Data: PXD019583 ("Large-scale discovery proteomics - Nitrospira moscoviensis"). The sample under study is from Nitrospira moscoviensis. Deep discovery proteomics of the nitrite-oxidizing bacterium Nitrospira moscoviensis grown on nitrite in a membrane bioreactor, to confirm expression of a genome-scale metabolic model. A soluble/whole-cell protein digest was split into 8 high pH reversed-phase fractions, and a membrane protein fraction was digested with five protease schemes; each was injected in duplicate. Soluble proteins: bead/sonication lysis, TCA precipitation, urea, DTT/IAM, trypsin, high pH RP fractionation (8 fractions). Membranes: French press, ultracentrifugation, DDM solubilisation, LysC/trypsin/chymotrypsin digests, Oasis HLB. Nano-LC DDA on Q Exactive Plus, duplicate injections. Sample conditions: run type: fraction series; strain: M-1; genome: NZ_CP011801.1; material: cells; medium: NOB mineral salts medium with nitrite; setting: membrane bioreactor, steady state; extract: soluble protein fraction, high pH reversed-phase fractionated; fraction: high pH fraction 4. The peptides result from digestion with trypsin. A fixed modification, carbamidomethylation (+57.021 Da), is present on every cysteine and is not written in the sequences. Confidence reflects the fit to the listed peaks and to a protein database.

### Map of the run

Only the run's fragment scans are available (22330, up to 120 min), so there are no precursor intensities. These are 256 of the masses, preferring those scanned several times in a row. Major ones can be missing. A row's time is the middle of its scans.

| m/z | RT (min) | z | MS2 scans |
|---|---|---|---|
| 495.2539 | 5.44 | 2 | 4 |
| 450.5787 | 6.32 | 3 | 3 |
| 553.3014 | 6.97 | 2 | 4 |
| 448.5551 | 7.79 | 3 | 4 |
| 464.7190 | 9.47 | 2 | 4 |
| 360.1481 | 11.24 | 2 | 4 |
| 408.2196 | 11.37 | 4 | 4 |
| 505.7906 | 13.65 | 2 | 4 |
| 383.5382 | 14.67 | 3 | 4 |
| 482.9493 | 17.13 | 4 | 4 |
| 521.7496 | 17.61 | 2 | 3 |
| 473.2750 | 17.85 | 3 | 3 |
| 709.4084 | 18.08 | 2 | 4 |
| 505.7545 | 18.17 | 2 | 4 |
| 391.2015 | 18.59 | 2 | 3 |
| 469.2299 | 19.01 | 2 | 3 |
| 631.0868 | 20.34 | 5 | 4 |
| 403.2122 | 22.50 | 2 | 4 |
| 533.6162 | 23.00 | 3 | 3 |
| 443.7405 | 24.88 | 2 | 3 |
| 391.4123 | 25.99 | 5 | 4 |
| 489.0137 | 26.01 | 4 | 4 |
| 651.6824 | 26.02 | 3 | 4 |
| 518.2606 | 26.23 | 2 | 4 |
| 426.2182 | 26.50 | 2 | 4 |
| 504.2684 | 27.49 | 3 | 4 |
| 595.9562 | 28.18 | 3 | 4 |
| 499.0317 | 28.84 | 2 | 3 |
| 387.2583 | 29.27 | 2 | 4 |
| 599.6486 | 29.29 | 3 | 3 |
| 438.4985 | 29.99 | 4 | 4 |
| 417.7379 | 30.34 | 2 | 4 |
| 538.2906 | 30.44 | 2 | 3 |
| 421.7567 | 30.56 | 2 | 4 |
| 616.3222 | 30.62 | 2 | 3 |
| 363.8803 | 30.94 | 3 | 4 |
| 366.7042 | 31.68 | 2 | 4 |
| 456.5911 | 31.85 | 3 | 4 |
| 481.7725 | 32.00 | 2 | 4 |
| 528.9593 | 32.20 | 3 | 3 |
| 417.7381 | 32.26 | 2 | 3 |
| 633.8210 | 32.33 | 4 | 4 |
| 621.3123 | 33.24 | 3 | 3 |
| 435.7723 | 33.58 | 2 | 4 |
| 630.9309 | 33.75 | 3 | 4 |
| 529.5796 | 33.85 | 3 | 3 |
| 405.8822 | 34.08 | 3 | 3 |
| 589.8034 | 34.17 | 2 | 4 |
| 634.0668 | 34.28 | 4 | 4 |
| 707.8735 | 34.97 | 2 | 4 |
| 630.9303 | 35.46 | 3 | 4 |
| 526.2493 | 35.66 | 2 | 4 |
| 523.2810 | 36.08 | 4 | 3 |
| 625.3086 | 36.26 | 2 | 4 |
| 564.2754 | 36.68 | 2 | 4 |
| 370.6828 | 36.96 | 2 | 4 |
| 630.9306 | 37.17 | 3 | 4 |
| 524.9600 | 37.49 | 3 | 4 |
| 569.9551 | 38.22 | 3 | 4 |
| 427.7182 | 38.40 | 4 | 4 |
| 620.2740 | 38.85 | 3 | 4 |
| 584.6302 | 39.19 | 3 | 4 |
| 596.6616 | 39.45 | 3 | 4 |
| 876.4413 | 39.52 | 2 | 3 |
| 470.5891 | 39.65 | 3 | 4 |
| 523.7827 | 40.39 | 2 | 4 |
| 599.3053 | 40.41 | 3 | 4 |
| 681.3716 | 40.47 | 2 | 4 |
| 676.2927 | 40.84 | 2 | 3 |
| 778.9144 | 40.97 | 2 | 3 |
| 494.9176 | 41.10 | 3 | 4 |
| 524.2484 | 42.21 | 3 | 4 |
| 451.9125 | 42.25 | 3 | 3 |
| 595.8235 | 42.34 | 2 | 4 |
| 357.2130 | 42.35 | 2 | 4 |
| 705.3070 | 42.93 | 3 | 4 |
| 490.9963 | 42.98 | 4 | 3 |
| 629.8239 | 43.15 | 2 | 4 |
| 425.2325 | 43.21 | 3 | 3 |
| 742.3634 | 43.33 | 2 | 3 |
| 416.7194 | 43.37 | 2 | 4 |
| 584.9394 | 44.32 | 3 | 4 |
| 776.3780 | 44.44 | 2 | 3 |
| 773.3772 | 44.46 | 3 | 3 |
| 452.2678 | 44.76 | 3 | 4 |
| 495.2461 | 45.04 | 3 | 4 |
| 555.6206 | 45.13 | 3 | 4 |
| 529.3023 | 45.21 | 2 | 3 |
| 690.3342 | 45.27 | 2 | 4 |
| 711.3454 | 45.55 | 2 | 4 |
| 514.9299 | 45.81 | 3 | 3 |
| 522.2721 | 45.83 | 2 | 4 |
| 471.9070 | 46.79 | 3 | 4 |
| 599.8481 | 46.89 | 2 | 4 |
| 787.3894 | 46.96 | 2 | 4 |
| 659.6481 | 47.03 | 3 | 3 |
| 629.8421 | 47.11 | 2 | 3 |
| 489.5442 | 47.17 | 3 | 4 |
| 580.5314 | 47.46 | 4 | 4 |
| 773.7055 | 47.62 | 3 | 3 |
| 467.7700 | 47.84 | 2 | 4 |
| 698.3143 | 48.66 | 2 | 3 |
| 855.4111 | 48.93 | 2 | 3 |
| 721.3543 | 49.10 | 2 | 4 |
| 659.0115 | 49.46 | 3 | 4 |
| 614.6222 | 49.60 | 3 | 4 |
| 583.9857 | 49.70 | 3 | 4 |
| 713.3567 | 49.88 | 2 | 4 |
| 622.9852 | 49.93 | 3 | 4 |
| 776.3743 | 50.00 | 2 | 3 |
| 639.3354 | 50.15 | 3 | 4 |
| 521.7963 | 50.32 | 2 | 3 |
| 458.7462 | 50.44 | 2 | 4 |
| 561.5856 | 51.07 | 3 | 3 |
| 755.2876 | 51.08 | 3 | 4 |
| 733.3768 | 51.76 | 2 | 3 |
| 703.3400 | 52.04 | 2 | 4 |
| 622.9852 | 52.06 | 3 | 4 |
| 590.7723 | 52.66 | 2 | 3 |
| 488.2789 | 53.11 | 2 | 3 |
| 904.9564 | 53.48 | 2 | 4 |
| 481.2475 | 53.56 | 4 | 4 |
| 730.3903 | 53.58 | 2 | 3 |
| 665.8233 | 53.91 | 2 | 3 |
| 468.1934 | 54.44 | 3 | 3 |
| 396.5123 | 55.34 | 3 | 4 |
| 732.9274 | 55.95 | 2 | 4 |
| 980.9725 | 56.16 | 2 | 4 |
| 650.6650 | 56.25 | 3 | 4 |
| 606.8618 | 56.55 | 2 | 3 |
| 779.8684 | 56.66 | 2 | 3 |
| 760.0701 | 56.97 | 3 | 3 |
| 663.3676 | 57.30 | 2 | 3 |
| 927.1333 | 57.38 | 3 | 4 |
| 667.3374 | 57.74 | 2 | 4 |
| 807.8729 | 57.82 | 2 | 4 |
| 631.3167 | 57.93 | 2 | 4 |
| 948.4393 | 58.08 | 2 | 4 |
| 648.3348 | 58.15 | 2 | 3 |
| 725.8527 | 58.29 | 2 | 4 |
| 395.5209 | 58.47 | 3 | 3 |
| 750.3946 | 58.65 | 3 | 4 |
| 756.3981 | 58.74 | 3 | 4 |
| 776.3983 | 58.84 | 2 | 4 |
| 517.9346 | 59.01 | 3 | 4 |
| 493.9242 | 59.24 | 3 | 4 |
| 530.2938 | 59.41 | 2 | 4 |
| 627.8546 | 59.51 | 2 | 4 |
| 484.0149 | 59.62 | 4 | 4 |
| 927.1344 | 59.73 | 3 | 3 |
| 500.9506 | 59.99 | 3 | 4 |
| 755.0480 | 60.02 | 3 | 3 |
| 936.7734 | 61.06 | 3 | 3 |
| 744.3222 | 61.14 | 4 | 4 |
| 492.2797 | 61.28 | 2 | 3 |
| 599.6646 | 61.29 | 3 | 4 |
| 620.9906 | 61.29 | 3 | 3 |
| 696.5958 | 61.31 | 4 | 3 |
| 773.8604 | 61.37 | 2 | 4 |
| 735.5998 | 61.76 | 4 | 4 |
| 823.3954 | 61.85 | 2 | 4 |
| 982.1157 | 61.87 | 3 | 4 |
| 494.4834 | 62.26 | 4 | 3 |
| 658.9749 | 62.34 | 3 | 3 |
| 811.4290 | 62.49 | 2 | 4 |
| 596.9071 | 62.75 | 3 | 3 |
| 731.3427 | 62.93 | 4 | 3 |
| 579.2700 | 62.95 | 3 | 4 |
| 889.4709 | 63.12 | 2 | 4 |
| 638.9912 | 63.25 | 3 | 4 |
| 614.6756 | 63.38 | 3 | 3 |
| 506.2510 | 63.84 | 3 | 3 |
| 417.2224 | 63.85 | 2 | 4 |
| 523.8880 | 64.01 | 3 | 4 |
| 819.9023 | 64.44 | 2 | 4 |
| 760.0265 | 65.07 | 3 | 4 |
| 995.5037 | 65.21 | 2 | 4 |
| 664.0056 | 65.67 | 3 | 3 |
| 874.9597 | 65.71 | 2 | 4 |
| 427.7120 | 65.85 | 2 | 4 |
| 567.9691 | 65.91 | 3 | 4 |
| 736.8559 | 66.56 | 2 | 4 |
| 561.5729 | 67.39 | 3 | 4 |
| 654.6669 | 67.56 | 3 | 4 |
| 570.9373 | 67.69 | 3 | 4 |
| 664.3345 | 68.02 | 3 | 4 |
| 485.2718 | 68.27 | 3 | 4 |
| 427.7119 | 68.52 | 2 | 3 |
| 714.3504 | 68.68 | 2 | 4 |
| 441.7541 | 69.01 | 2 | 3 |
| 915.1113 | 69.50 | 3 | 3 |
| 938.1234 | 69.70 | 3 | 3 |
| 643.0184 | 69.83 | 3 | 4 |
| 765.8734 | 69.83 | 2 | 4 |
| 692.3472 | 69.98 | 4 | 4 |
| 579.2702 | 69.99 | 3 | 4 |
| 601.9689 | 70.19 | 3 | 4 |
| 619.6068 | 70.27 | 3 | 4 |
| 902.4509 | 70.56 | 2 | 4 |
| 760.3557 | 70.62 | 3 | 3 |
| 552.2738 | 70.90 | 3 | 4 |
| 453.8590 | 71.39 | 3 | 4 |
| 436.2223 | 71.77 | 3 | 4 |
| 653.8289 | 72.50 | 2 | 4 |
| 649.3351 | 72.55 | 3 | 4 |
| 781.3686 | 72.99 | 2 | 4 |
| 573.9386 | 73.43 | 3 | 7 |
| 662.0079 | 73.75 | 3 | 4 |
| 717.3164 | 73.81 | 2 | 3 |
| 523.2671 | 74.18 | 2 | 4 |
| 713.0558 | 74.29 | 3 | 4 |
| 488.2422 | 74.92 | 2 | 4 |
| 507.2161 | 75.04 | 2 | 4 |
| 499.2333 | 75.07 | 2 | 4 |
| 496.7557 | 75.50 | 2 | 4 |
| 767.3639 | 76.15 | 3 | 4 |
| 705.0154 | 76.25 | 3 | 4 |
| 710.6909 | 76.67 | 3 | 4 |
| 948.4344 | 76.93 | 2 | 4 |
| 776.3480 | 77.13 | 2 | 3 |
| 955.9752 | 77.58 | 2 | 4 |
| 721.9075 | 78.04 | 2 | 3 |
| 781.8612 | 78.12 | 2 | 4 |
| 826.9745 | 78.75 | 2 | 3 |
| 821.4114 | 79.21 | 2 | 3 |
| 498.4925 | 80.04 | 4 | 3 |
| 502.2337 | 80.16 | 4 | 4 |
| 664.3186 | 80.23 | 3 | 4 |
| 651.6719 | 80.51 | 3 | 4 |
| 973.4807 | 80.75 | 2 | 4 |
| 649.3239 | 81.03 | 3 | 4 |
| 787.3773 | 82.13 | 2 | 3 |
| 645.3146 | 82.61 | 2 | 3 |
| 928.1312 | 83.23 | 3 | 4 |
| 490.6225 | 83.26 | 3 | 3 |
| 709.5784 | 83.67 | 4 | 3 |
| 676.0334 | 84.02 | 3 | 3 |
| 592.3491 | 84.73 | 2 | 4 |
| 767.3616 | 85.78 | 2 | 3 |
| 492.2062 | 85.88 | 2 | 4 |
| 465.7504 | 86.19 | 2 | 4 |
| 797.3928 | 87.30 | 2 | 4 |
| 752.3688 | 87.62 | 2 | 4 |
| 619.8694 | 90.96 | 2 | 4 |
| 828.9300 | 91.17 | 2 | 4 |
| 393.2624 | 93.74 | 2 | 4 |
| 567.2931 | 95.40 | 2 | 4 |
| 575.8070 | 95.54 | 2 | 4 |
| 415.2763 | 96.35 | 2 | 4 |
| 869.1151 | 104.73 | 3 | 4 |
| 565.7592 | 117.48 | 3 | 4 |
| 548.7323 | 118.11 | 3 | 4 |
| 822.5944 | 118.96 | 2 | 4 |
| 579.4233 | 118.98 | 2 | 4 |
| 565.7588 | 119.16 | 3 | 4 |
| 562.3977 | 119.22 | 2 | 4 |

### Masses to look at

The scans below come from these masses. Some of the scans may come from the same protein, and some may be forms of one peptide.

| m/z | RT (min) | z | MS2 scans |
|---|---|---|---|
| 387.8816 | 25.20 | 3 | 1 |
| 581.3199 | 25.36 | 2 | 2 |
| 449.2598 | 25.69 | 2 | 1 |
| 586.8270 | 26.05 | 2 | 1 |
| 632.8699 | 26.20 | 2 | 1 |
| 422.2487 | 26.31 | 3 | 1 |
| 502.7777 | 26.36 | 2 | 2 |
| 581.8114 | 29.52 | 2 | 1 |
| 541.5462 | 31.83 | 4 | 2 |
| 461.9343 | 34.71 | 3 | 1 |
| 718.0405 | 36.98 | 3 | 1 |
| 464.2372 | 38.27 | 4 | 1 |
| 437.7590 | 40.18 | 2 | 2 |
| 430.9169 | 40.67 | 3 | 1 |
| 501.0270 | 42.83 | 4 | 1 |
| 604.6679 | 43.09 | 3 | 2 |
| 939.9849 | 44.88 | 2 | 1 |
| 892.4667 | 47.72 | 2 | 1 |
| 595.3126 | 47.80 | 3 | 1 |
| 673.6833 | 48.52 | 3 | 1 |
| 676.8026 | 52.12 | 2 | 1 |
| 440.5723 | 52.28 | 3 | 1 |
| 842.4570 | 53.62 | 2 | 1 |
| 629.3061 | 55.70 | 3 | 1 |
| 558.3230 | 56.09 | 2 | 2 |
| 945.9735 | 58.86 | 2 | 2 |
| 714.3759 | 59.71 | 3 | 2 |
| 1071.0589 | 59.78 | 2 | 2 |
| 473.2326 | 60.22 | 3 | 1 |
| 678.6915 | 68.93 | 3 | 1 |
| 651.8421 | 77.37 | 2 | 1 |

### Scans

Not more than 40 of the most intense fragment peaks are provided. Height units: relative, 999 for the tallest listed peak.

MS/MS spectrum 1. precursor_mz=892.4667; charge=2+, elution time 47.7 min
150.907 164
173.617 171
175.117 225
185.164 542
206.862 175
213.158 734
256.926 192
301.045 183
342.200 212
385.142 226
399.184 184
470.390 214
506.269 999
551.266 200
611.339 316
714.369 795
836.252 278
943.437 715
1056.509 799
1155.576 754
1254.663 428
Interpretation: LVESTVVLNDAHPAYR (prob. 0.99)
Protein: Uncharacterized protein (NITMOv2_0503, A0A0K2G7W3)
Fragment matches: y1 (175.117), a2 (185.164), b2 (213.158), b3 (342.200), y4 (506.269), b6-H2O (611.339), y6 (714.369), y8 (943.437), y9 (1056.509), y10 (1155.576), y11 (1254.663)

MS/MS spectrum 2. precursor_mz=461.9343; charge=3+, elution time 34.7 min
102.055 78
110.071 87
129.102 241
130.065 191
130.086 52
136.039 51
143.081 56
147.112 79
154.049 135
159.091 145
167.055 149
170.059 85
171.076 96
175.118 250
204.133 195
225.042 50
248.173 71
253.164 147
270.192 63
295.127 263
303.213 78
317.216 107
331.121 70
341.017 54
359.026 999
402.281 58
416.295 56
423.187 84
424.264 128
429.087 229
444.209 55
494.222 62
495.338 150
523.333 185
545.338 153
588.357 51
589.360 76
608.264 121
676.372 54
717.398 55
Interpretation: IRPGVTSDQLIGK (prob. 0.99)
Protein: Plastocyanin-like domain-containing protein (NITMOv2_4529, A0A0K2GIY6)
Fragment matches: y1-H2O (129.102), y1-NH3 (130.086), y1 (147.112), b3-H2O^2 (175.118), y2 (204.133), b2-NH3 (253.164), b2 (270.192), y3 (317.216), internal SDQ (331.121), b4 (424.264), internal SDQL (444.209), a5 (495.338), b5 (523.333)

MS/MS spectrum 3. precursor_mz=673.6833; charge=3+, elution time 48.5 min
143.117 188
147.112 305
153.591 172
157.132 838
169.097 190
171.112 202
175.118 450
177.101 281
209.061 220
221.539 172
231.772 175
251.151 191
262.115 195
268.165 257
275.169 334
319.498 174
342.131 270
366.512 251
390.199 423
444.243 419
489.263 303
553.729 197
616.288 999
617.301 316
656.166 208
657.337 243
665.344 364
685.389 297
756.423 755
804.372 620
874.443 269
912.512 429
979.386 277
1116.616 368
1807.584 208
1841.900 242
Interpretation: KATSTPVAVGFGVSTPEDAGK (prob. 0.99)
Protein: Tryptophan synthase alpha chain (trpA, A0A0K2GCL9)
Fragment matches: internal VA-CO (143.117), y1 (147.112), internal VA (171.112), internal PVA (268.165), y3 (275.169), internal PED (342.131), y4 (390.199), b5 (489.263), y6 (616.288), b7 (685.389), b8 (756.423), y8 (804.372), b10 (912.512), b12 (1116.616)

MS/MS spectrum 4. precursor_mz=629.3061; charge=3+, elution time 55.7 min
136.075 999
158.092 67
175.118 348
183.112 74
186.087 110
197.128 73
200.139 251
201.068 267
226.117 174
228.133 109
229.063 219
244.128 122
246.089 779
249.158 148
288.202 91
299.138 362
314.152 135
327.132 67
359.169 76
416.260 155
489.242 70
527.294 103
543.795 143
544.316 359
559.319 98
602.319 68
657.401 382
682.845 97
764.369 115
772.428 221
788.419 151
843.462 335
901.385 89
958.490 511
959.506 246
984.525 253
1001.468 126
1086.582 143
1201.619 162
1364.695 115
Interpretation: MNIYYDKDADIQQIR (prob. 0.99)
Protein: Ketol-acid reductoisomerase (NADP(+)) (ilvC, A0A0K2G8M2)
Fragment matches: immonium Y (136.075), y1-NH3 (158.092), y1 (175.118), internal NI-CO (200.139), internal NI (228.133), b2-NH3 (229.063), internal DK (244.128), b2 (246.089), y2 (288.202), internal YY-CO (299.138), internal YY (327.132), b3 (359.169), y3 (416.260), y4-NH3 (527.294), y9^2 (543.795), y4 (544.316), y5 (657.401), y11^2 (682.845), y12^2 (764.369), y6 (772.428), y7 (843.462), y8 (958.490), y9 (1086.582), y10 (1201.619), y11 (1364.695)

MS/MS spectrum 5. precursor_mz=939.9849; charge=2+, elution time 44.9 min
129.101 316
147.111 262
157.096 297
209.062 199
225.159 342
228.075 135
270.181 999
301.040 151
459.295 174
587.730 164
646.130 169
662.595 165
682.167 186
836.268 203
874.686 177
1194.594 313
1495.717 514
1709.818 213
Interpretation: GVLISDVNENGPSHAAGIK with an M+1 precursor (prob. 0.90)
Protein: Putative periplasmic serine endoprotease DegP-like (htrA, A0A0K2GGK4)
Fragment matches: a2 (129.101), y1 (147.111), b2 (157.096), b3 (270.181), y5 (459.295), y12 (1194.594), y15 (1495.717)

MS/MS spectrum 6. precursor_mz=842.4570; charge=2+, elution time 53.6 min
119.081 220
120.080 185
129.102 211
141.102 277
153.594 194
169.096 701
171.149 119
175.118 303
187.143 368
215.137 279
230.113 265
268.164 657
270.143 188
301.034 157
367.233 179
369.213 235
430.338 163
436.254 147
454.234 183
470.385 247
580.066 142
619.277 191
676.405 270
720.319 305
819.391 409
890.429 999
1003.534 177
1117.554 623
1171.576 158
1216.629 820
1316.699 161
Interpretation: VTPAVVNIAVTGGGEGSR (prob. 0.90)
Protein: Putative periplasmic serine endoprotease DegP-like (htrA, A0A0K2GGK4)
Fragment matches: internal PA-CO (141.102), internal PA (169.096), y1 (175.118), internal PAV (268.164), internal TPA (270.143), internal PAVV (367.233), b4 (369.213), y7 (619.277), y8 (720.319), y9 (819.391), y10 (890.429), y11 (1003.534), y12 (1117.554), y13 (1216.629)

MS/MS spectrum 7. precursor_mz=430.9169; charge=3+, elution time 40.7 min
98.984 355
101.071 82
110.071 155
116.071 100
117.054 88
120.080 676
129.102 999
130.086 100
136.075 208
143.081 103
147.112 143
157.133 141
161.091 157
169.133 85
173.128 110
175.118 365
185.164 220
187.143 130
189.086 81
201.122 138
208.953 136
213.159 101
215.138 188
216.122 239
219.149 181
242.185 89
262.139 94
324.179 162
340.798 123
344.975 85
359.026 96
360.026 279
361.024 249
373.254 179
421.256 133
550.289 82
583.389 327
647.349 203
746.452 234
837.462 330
Interpretation: TSDIKYPLVVR (prob. 0.99)
Protein: Plastocyanin-like domain-containing protein (NITMOv2_4529, A0A0K2GIY6)
Fragment matches: immonium Y (136.075), a2 (161.091), y1 (175.118), b2 (189.086), y3 (373.254), y5 (583.389), y6 (746.452)

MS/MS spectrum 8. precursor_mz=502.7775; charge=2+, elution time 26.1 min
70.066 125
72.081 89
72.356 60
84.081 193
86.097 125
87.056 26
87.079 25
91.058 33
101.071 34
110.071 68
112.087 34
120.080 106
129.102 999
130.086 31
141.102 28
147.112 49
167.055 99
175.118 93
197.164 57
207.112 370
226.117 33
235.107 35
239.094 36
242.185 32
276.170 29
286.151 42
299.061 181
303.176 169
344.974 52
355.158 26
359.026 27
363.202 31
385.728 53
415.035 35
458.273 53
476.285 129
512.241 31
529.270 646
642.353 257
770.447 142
Interpretation: SFKLPEQR (prob. 0.99)
Protein: Putative periplasmic serine endoprotease DegP-like (htrA, A0A0K2GGK4)
Fragment matches: immonium P (70.066), immonium K-NH3 (84.081), immonium L/I (86.097), immonium Q (101.071), immonium R-NH3 (112.087), immonium F (120.080), y1 (175.118), a2 (207.112), b2 (235.107), internal KL (242.185), internal FK (276.170), y2-NH3 (286.151), y2 (303.176), internal PEQ (355.158), b3 (363.202), y6^2 (385.728), b4-H2O (458.273), b4 (476.285), y4-NH3 (512.241), y4 (529.270), y5 (642.353), y6 (770.447)

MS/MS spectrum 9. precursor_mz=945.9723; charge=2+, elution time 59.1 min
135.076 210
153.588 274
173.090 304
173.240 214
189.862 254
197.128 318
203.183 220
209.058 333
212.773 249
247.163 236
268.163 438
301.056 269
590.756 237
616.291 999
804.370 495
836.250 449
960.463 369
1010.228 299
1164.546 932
Interpretation: ATSTPVAVGFGVSTPEDAGK (prob. 0.90)
Protein: Tryptophan synthase alpha chain (trpA, A0A0K2GCL9)
Fragment matches: b2 (173.090), internal PV (197.128), internal PVA (268.163), y6 (616.291), y8 (804.370), y10 (960.463), y12 (1164.546)

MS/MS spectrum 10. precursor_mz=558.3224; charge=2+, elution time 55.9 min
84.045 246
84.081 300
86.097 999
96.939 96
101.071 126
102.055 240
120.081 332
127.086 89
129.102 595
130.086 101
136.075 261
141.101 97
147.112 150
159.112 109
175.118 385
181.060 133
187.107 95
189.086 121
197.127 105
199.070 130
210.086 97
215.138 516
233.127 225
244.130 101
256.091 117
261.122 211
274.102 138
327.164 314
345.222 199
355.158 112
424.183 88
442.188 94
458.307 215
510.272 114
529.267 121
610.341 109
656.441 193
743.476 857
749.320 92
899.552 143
Interpretation: ESGVSVVIGLR (prob. 0.99)
Protein: Ketol-acid reductoisomerase (NADP(+)) (ilvC, A0A0K2G8M2)
Fragment matches: immonium E-H2O (84.045), immonium L/I (86.097), a1 (102.055), internal VS-CO (159.112), y1 (175.118), internal VS (187.107), a2 (189.086), b2-H2O (199.070), internal SGV (244.130), b3-H2O (256.091), b3 (274.102), y3 (345.222), b4-H2O (355.158), b5-H2O (442.188), y4 (458.307), y6 (656.441), y7 (743.476), y9 (899.552)

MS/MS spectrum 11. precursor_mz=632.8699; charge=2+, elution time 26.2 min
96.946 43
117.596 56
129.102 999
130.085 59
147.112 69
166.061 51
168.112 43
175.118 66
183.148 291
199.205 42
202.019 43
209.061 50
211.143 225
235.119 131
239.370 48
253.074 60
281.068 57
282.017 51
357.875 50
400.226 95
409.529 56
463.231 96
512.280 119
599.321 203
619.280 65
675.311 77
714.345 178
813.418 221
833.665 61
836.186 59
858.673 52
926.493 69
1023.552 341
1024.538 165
Interpretation: LKPLVDAQPGAR (prob. 0.99)
Protein: Plastocyanin-like domain-containing protein (NITMOv2_4529, A0A0K2GIY6)
Fragment matches: y1 (175.118), y4 (400.226), y10^2 (512.280), y6 (599.321), y7 (714.345), y8 (813.418), y9 (926.493), y10 (1023.552)

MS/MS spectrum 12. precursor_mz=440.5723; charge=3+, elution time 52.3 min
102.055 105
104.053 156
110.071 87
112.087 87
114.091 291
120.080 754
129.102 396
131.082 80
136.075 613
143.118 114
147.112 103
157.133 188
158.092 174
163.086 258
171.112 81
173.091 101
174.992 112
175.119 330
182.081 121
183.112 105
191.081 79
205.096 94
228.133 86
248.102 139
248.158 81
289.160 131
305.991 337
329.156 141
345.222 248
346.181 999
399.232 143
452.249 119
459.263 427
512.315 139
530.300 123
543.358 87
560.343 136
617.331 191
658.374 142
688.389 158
Interpretation: QVGLAYASAIGGGR (prob. 0.99)
Protein: Ketol-acid reductoisomerase (NADP(+)) (ilvC, A0A0K2G8M2)
Fragment matches: immonium R-NH3 (112.087), immonium Y (136.075), internal GL-CO (143.118), y1-NH3 (158.092), internal GL (171.112), y1 (175.119), b2 (228.133), y3 (289.160), y4-NH3 (329.156), y4 (346.181), b5-NH3 (452.249), y5 (459.263), y6 (530.300), y7 (617.331)
Likely also present: IRELMAEEKDVVGLR, 4+, precursor 440.24. Ions: y3 (345.222), b3 (399.232), b4 (512.315), y5 (543.358)

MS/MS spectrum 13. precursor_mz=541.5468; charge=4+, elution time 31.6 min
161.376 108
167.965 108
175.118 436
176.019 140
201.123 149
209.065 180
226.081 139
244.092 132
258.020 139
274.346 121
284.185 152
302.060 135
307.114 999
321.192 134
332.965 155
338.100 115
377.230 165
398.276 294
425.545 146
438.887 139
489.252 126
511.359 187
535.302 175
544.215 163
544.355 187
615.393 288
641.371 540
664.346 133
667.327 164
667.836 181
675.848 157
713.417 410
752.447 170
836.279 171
Interpretation: KGVLISDVNENGPSHAAGIKR with an M+1 precursor (prob. 0.90)
Protein: Putative periplasmic serine endoprotease DegP-like (htrA, A0A0K2GGK4)
Fragment matches: y1 (175.118), b4 (398.276), b5 (511.359), y5 (544.355), y6 (615.393), y13-NH3^2 (667.327), y13^2 (675.848), b7 (713.417), y7 (752.447)

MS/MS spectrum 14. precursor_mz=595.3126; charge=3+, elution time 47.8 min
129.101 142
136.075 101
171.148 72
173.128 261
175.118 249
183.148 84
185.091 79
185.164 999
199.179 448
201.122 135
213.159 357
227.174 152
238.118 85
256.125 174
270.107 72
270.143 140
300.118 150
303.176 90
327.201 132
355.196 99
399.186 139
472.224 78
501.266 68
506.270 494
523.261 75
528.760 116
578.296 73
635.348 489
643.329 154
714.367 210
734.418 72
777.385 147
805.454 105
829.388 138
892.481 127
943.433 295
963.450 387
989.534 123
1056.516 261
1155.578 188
The same neutral mass as scan 1, at another charge and at about the same time. Shared peaks include that scan's b2, y1, y4, y6, y8, y9 and y10.
Interpretation: LVESTVVLNDAHPAYR (prob. 0.99)
Protein: Uncharacterized protein (NITMOv2_0503, A0A0K2G7W3)
Fragment matches: immonium Y (136.075), internal TV-CO (173.128), y1 (175.118), a2 (185.164), internal TV (201.122), b2 (213.159), internal VLN (327.201), y8^2 (472.224), y4 (506.270), y9^2 (528.760), y10^2 (578.296), y5 (643.329), y6 (714.367), y14-H2O^2 (777.385), y7 (829.388), y8 (943.433), y9 (1056.516), y10 (1155.578)

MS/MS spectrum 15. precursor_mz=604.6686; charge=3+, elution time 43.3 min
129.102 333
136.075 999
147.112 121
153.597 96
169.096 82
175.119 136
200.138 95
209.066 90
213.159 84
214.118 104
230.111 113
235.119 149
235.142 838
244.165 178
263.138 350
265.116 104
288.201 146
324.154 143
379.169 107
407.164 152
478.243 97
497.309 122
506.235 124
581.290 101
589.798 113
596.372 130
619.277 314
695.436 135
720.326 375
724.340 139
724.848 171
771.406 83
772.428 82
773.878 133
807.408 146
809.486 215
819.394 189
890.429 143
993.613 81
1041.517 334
Relative to scan 6, this peptide measures about 128.08 Da heavier. Shared peaks include scan 6's y1, y7, y8, y9 and y10. Moved by the same mass: scan 6's b4 to 497.309 (b5 here).
Interpretation: KVTPAVVNIAVTGGGEGSR (prob. 0.99)
Protein: Putative periplasmic serine endoprotease DegP-like (htrA, A0A0K2GGK4)
Fragment matches: y1 (175.119), b5 (497.309), b6 (596.372), y7 (619.277), y8 (720.326), b8 (809.486), y9 (819.394), y10 (890.429), b10 (993.613)

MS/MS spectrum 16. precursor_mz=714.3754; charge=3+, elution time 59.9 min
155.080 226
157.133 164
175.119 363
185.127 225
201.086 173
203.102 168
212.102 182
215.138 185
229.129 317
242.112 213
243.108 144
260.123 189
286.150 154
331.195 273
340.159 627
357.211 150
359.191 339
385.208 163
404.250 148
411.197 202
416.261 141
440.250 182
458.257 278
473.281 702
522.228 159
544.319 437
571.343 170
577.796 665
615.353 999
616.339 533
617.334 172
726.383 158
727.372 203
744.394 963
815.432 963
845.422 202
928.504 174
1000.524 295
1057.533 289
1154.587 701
Interpretation: TTGVVITSVEPGGQAEAAGLQR (prob. 0.99)
Protein: Putative periplasmic serine endoprotease DegP-like (htrA, A0A0K2GGK4)
Fragment matches: internal PG (155.080), y1 (175.119), internal AE (201.086), b2 (203.102), internal PGG (212.102), internal IT (215.138), b3-H2O (242.112), internal GGQ (243.108), b3 (260.123), y2-NH3 (286.150), a4 (331.195), internal PGGQ (340.159), internal TGVV (357.211), b4 (359.191), internal PGGQA (411.197), y3 (416.261), b5-H2O (440.250), b5 (458.257), y4 (473.281), y5 (544.319), b6 (571.343), y12^2 (577.796), y6 (615.353), y7-H2O (726.383), y7-NH3 (727.372), y7 (744.394), y8 (815.432), y11 (1057.533), y12 (1154.587)

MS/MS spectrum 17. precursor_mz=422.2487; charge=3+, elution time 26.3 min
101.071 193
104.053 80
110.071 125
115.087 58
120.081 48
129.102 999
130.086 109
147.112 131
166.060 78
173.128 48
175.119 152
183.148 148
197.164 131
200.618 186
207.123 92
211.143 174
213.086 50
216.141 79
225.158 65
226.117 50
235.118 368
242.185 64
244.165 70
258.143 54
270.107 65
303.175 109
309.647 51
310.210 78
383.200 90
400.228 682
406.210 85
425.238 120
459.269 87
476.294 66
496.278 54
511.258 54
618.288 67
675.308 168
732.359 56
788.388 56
Interpretation: LKPLVDAQPGAR (prob. 0.90)
Protein: Plastocyanin-like domain-containing protein (NITMOv2_4529, A0A0K2GIY6)
Fragment matches: immonium Q (101.071), y1 (175.119), y4^2 (200.618), b2-NH3 (225.158), internal PGA (226.117), b2 (242.185), y3 (303.175), internal PLV (310.210), y4-NH3 (383.200), y4 (400.228), internal PLVD (425.238), internal PLVDA (496.278), y5-NH3 (511.258)
Likely also present: KIPHIGPDMQK, 3+, precursor 421.90. Ions: y1 (147.112), y3 (406.210), b4 (476.294), y5 (618.288), y6 (675.308), y7 (788.388)

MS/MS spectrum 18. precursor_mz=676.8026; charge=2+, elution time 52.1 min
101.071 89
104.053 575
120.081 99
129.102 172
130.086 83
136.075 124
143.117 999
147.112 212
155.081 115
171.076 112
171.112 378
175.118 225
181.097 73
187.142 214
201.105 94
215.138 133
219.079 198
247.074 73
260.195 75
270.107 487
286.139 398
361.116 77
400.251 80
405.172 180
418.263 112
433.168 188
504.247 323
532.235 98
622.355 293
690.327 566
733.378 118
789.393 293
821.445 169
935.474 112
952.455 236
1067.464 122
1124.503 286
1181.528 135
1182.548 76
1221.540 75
Interpretation: MPGDYVWSNQR (prob. 0.99)
Protein: Plastocyanin-like domain-containing protein (NITMOv2_4529, A0A0K2GIY6)
Fragment matches: immonium Q (101.071), immonium M (104.053), immonium Y (136.075), y1 (175.118), a2 (201.105), internal PGD (270.107), internal PGDY (433.168), y4 (504.247), internal PGDYV (532.235), y5 (690.327), y6 (789.393), y7 (952.455), y9 (1124.503)

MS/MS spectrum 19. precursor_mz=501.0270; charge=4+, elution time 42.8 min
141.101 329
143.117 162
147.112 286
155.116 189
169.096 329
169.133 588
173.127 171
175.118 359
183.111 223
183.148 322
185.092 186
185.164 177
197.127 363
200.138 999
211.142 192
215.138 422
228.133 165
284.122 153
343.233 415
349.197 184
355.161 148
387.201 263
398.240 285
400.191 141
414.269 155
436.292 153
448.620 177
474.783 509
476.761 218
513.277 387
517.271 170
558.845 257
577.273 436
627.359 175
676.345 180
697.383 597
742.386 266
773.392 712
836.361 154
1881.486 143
Interpretation: RNEIPKPLPVCPADAPVK (prob. 0.90)
Protein: Plastocyanin-like domain-containing protein (NITMOv2_4529, A0A0K2GIY6)
Fragment matches: y1 (147.112), internal PAD (284.122), y3 (343.233), y7^2 (349.197), internal PADA (355.161), b3 (400.191), y4 (414.269), internal IPKP (436.292), b8^2 (474.783), b4 (513.277), y7 (697.383)

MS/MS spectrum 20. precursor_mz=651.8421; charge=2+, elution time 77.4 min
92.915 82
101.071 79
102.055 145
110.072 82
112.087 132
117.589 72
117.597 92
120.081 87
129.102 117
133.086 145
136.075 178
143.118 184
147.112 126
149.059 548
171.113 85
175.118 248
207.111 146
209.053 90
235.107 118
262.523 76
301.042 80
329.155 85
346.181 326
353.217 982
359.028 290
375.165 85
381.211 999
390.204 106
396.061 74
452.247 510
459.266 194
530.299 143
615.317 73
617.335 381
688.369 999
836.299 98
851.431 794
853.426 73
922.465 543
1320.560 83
Compared with scan 12, the neutral mass is about 17.03 Da lighter. Shared peaks include scan 12's y1, y4, y5, y6 and y7.
Interpretation: [Gln->pyro-Glu]-QVGLAYASAIGGGR (prob. 0.99)
Protein: Ketol-acid reductoisomerase (NADP(+)) (ilvC, A0A0K2G8M2)
Fragment matches: immonium Q (101.071), immonium R-NH3 (112.087), immonium Y (136.075), internal GL-CO (143.118), internal GL (171.113), y1 (175.118), internal AY-CO (207.111), internal AY (235.107), y4-NH3 (329.155), y4 (346.181), a4 (353.217), b4 (381.211), b5 (452.247), y5 (459.266), y6 (530.299), b6 (615.317), y7 (617.335), y8 (688.369), y9 (851.431), y10 (922.465)

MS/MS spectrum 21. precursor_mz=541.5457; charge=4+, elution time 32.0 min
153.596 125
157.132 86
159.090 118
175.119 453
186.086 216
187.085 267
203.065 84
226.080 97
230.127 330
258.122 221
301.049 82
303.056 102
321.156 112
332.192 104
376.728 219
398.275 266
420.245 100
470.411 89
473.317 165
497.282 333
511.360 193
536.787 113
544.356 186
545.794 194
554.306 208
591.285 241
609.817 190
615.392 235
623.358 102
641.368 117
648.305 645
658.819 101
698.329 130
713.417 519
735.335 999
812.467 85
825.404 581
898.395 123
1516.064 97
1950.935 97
Interpretation: KGVLISDVNENGPSHAAGIKR with an M+1 precursor (prob. 0.98)
Protein: Putative periplasmic serine endoprotease DegP-like (htrA, A0A0K2GGK4)
Fragment matches: y1 (175.119), y7^2 (376.728), b4 (398.275), y8^2 (420.245), y4 (473.317), y10^2 (497.282), b5 (511.360), y5 (544.356), y11-NH3^2 (545.794), y11^2 (554.306), y12-H2O^2 (609.817), y6 (615.392), b7 (713.417)

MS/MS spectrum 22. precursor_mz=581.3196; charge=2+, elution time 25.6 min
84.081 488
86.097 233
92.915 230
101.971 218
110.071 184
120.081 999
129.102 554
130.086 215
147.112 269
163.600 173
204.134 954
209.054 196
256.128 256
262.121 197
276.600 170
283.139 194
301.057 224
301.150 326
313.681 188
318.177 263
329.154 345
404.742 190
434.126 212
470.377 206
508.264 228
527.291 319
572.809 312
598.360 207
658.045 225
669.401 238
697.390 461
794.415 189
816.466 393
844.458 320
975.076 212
Interpretation: RGDVVVAFNGK (prob. 0.99)
Protein: Putative periplasmic serine endoprotease DegP-like (htrA, A0A0K2GGK4)
Fragment matches: immonium K-NH3 (84.081), immonium F (120.081), y1-H2O (129.102), y1-NH3 (130.086), y1 (147.112), y2 (204.134), y3-NH3 (301.150), b6^2 (313.681), y3 (318.177), b3 (329.154), b10^2 (508.264), b5 (527.291), prec-NH3^2 (572.809), a7 (669.401), b7 (697.390), y8-NH3 (816.466), b8 (844.458)

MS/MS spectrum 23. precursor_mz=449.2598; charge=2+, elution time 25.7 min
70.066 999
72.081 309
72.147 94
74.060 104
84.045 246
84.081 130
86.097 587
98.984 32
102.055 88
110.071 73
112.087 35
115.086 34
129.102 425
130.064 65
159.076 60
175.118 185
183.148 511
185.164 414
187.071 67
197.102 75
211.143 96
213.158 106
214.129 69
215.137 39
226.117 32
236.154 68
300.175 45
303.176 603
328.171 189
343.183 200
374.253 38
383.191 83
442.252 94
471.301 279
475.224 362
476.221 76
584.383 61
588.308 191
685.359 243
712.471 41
Interpretation: VLPIGDQR (prob. 0.99)
Protein: Plastocyanin-like domain-containing protein (NITMOv2_4529, A0A0K2GIY6)
Fragment matches: immonium P (70.066), immonium V (72.081), immonium Q-NH3 (84.045), immonium L/I (86.097), immonium R-NH3 (112.087), y1 (175.118), internal LP-CO (183.148), a2 (185.164), internal LP (211.143), b2 (213.158), y2 (303.176), y6^2 (343.183), internal PIGD (383.191), y4 (475.224), y5 (588.308), y6 (685.359)

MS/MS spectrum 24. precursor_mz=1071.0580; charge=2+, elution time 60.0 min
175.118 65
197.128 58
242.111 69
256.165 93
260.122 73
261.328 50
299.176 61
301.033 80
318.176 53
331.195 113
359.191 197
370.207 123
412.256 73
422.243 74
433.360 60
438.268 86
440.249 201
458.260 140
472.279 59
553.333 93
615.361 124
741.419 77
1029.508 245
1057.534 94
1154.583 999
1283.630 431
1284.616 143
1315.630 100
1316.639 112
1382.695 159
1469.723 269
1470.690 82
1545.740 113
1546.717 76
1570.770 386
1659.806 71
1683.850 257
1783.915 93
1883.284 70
Same neutral mass as scan 16, at another charge and at about the same time. Shared peaks include that scan's b3, b4, b5, y1, y6, y11 and y12.
Interpretation: TTGVVITSVEPGGQAEAAGLQR (prob. 0.99)
Protein: Putative periplasmic serine endoprotease DegP-like (htrA, A0A0K2GGK4)
Fragment matches: y1 (175.118), b3-H2O (242.111), internal GVV (256.165), b3 (260.122), a4 (331.195), b4 (359.191), internal AGLQ (370.207), b5-H2O (440.249), b5 (458.260), b6-H2O (553.333), y6 (615.361), b8-H2O (741.419), y11 (1057.534), y12 (1154.583), y13 (1283.630), y14 (1382.695), y15 (1469.723), y16 (1570.770), y17 (1683.850)

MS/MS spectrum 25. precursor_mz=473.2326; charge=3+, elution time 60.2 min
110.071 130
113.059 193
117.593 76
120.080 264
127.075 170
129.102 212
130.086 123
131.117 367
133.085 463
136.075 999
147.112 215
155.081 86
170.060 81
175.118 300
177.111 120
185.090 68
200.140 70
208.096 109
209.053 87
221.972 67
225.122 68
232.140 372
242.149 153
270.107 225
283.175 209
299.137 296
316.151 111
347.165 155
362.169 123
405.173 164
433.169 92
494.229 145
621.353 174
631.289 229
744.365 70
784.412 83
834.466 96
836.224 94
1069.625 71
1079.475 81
Interpretation: LQPGDYIHFN[Deamidated]GR (prob. 0.99)
Protein: Plastocyanin-like domain-containing protein (NITMOv2_4529, A0A0K2GIY6)
Fragment matches: immonium H (110.071), immonium F (120.080), immonium Y (136.075), internal PG (155.081), y1 (175.118), b2-NH3 (225.122), y2 (232.140), b2 (242.149), internal PGD (270.107), y5^2 (316.151), y3 (347.165), internal PGDY (433.169), y4 (494.229), y5 (631.289), y6 (744.365), y9 (1079.475)

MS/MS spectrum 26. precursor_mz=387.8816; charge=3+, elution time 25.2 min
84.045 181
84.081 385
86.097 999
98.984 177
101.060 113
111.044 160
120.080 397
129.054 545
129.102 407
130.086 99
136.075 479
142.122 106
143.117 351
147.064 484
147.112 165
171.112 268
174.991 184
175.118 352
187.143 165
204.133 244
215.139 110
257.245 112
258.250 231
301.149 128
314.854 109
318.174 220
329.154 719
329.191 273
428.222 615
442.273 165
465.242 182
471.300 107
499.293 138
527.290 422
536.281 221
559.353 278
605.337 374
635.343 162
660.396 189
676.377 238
Same neutral mass as scan 22, at another charge and at about the same time. Shared peaks include that scan's b3, b5, y1, y2 and y3.
Interpretation: RGDVVVAFNGK (prob. 0.99)
Protein: Putative periplasmic serine endoprotease DegP-like (htrA, A0A0K2GGK4)
Fragment matches: immonium K-NH3 (84.081), immonium F (120.080), y1-H2O (129.102), y1-NH3 (130.086), y1 (147.112), y2 (204.133), y3-NH3 (301.149), y3 (318.174), b3 (329.154), b4 (428.222), y4 (465.242), a5 (499.293), b5 (527.290), y5 (536.281), y6 (635.343)

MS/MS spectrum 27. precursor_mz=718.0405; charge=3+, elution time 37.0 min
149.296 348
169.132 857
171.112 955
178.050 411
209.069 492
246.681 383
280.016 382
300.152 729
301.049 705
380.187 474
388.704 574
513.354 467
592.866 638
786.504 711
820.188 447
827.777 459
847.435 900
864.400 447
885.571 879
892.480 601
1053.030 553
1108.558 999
Interpretation: unidentified

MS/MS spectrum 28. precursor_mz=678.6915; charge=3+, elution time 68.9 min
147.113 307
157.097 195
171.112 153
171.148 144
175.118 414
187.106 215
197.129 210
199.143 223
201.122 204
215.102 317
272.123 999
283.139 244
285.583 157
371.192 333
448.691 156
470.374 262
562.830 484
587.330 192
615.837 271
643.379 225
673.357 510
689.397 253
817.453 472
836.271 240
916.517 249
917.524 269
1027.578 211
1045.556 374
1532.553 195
Interpretation: GDVVVAFN[Deamidated]GKEVQSVSQLR with an M+1 precursor (prob. 0.90)
Protein: Putative periplasmic serine endoprotease DegP-like (htrA, A0A0K2GGK4)
Fragment matches: internal VA (171.112), internal VV-CO (171.148), y1 (175.118), internal SV (187.106), internal VV (199.143), internal DV (215.102), b3 (272.123), b4 (371.192), y10^2 (587.330), y11^2 (615.837), y12^2 (673.357), y6 (689.397), y7 (817.453), y8 (916.517), y8 isotope (917.524), y9 (1045.556)

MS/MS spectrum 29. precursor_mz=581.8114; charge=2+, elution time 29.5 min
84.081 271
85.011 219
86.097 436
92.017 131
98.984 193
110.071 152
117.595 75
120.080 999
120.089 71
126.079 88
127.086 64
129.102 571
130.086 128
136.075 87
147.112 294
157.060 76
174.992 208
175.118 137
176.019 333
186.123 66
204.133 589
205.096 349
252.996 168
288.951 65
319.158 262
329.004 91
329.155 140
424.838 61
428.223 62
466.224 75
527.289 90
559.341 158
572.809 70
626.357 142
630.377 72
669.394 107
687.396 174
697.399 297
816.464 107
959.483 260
Relative to scan 22, this peptide measures about 0.98 Da heavier. The peaks in common include that scan's b3, b5, b7, y1 and y2. Shifted by that mass: scan 22's y3 to 319.158.
Interpretation: RGDVVVAFN[Deamidated]GK (prob. 0.99)
Protein: Putative periplasmic serine endoprotease DegP-like (htrA, A0A0K2GGK4)
Fragment matches: immonium K-NH3 (84.081), immonium F (120.080), y1-H2O (129.102), y1-NH3 (130.086), y1 (147.112), y2-H2O (186.123), y2 (204.133), y3 (319.158), b3 (329.155), b4 (428.223), y4 (466.224), b5 (527.289), prec-H2O^2 (572.809), b6 (626.357), b7 (697.399), b9 (959.483)

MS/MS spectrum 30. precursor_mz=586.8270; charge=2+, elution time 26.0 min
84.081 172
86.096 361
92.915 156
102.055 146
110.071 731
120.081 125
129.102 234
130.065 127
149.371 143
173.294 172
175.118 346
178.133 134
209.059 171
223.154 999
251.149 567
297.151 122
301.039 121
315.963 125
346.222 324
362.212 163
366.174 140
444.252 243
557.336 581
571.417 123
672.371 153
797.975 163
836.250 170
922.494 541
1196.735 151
Interpretation: HILHDIPTAR (prob. 0.99)
Protein: Putative Oxidoreductase, GFO/IDH/MOCA family (NITMOv2_2240, A0A0K2GCG9)
Fragment matches: immonium L/I (86.096), immonium H (110.071), y1 (175.118), a2 (223.154), b2 (251.149), b3-H2O (346.222), internal LHD (366.174), y4 (444.252), y5 (557.336), y6 (672.371), y8 (922.494)

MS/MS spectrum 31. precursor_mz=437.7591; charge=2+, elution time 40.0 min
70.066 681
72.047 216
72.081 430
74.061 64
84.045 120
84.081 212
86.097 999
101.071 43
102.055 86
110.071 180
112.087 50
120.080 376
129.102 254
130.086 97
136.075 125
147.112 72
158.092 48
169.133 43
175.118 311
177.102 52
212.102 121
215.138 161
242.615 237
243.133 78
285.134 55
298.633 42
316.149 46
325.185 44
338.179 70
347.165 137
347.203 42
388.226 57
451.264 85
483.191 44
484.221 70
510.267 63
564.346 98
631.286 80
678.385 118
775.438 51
Interpretation: VPNLIYR (prob. 0.99)
Protein: Uncharacterized protein (NITMOv2_3622, A0A0K2GGQ1)
Fragment matches: immonium P (70.066), immonium V (72.081), immonium L/I (86.097), immonium R-NH3 (112.087), immonium Y (136.075), y1-NH3 (158.092), a2 (169.133), y1 (175.118), internal PN (212.102), internal PNL (325.185), y2 (338.179), y6^2 (388.226), y3 (451.264), y4 (564.346), y5 (678.385), y6 (775.438)

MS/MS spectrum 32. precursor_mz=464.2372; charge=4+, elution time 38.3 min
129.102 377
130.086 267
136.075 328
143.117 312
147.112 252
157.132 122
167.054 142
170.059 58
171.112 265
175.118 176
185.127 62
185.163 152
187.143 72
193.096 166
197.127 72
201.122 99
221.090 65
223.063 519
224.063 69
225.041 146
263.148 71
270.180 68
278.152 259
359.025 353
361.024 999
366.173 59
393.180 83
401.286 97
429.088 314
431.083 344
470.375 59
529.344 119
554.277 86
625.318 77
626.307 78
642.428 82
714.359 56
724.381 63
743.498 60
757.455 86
Interpretation: VAVIGYGSQGHAHALN[Deamidated]MK (prob. 0.90)
Protein: Ketol-acid reductoisomerase (NADP(+)) (ilvC, A0A0K2G8M2)
Fragment matches: y1-H2O (129.102), y1-NH3 (130.086), immonium Y (136.075), a2 (143.117), y1 (147.112), b2 (171.112), b3 (270.180), y2 (278.152), y3 (393.180), y10^2 (554.277), y6 (714.359)

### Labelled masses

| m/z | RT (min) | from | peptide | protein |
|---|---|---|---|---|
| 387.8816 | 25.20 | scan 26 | RGDVVVAFNGK | htrA |
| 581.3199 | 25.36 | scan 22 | RGDVVVAFNGK | htrA |
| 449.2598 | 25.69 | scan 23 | VLPIGDQR | Plastocyanin-like domain-containing protein (A0A0K2GIY6) |
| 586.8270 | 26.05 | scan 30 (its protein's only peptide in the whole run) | HILHDIPTAR | Putative Oxidoreductase, GFO/IDH/MOCA family (A0A0K2GCG9) (rests on one peptide) |
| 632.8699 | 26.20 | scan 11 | LKPLVDAQPGAR | Plastocyanin-like domain-containing protein (A0A0K2GIY6) |
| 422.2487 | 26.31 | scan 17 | LKPLVDAQPGAR | Plastocyanin-like domain-containing protein (A0A0K2GIY6) |
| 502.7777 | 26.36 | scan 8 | SFKLPEQR | htrA |
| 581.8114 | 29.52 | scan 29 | RGDVVVAFN[Deamidated]GK | htrA |
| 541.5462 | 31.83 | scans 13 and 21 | KGVLISDVNENGPSHAAGIKR with an M+1 precursor | htrA |
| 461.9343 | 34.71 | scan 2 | IRPGVTSDQLIGK | Plastocyanin-like domain-containing protein (A0A0K2GIY6) |
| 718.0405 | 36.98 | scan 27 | unknown | - |
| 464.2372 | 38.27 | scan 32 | VAVIGYGSQGHAHALN[Deamidated]MK | ilvC |
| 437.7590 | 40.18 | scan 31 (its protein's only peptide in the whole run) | VPNLIYR | Uncharacterized protein (A0A0K2GGQ1) (rests on one peptide) |
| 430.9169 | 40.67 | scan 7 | TSDIKYPLVVR | Plastocyanin-like domain-containing protein (A0A0K2GIY6) |
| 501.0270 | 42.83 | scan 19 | RNEIPKPLPVCPADAPVK | Plastocyanin-like domain-containing protein (A0A0K2GIY6) |
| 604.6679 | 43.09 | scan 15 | KVTPAVVNIAVTGGGEGSR | htrA |
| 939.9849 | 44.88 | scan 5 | GVLISDVNENGPSHAAGIK with an M+1 precursor | htrA |
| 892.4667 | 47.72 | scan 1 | LVESTVVLNDAHPAYR | Uncharacterized protein (A0A0K2G7W3) |
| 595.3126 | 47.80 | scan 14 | LVESTVVLNDAHPAYR | Uncharacterized protein (A0A0K2G7W3) |
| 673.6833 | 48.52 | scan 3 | KATSTPVAVGFGVSTPEDAGK | trpA |
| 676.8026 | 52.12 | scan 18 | MPGDYVWSNQR | Plastocyanin-like domain-containing protein (A0A0K2GIY6) |
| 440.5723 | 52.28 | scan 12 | QVGLAYASAIGGGR | ilvC |
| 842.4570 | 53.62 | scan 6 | VTPAVVNIAVTGGGEGSR | htrA |
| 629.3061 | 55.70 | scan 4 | MNIYYDKDADIQQIR | ilvC |
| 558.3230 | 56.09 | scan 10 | ESGVSVVIGLR | ilvC |
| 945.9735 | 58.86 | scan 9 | ATSTPVAVGFGVSTPEDAGK | trpA |
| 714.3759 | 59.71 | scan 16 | TTGVVITSVEPGGQAEAAGLQR | htrA |
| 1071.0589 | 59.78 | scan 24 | TTGVVITSVEPGGQAEAAGLQR | htrA |
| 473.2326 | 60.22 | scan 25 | LQPGDYIHFN[Deamidated]GR | Plastocyanin-like domain-containing protein (A0A0K2GIY6) |
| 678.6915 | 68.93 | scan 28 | GDVVVAFN[Deamidated]GKEVQSVSQLR with an M+1 precursor | htrA |
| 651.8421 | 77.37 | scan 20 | [Gln->pyro-Glu]-QVGLAYASAIGGGR | ilvC |

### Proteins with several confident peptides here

- Scans 2, 7, 11, 17, 18, 19, 23 and 25: 7 peptides of Plastocyanin-like domain-containing protein (NITMOv2_4529, A0A0K2GIY6). These scans cover residues 554-566, 769-779, 1162-1173, 1205-1222, 1549-1559 and 1573-1592 of its 1610 residues.
- Scans 3 and 9: 2 peptides of Tryptophan synthase alpha chain (trpA, A0A0K2GCL9). These scans cover residues 229-249 of its 302 residues.
- Scans 4, 10, 12, 20 and 32: 4 peptides of Ketol-acid reductoisomerase (NADP(+)) (ilvC, A0A0K2G8M2). These scans cover residues 1-15, 19-47 and 161-174 of its 337 residues.
- Scans 5, 6, 8, 13, 15, 16, 21, 22, 24, 26, 28 and 29: 8 peptides of Putative periplasmic serine endoprotease DegP-like (htrA, A0A0K2GGK4). These scans cover residues 51-69, 305-352 and 434-455 of its 504 residues.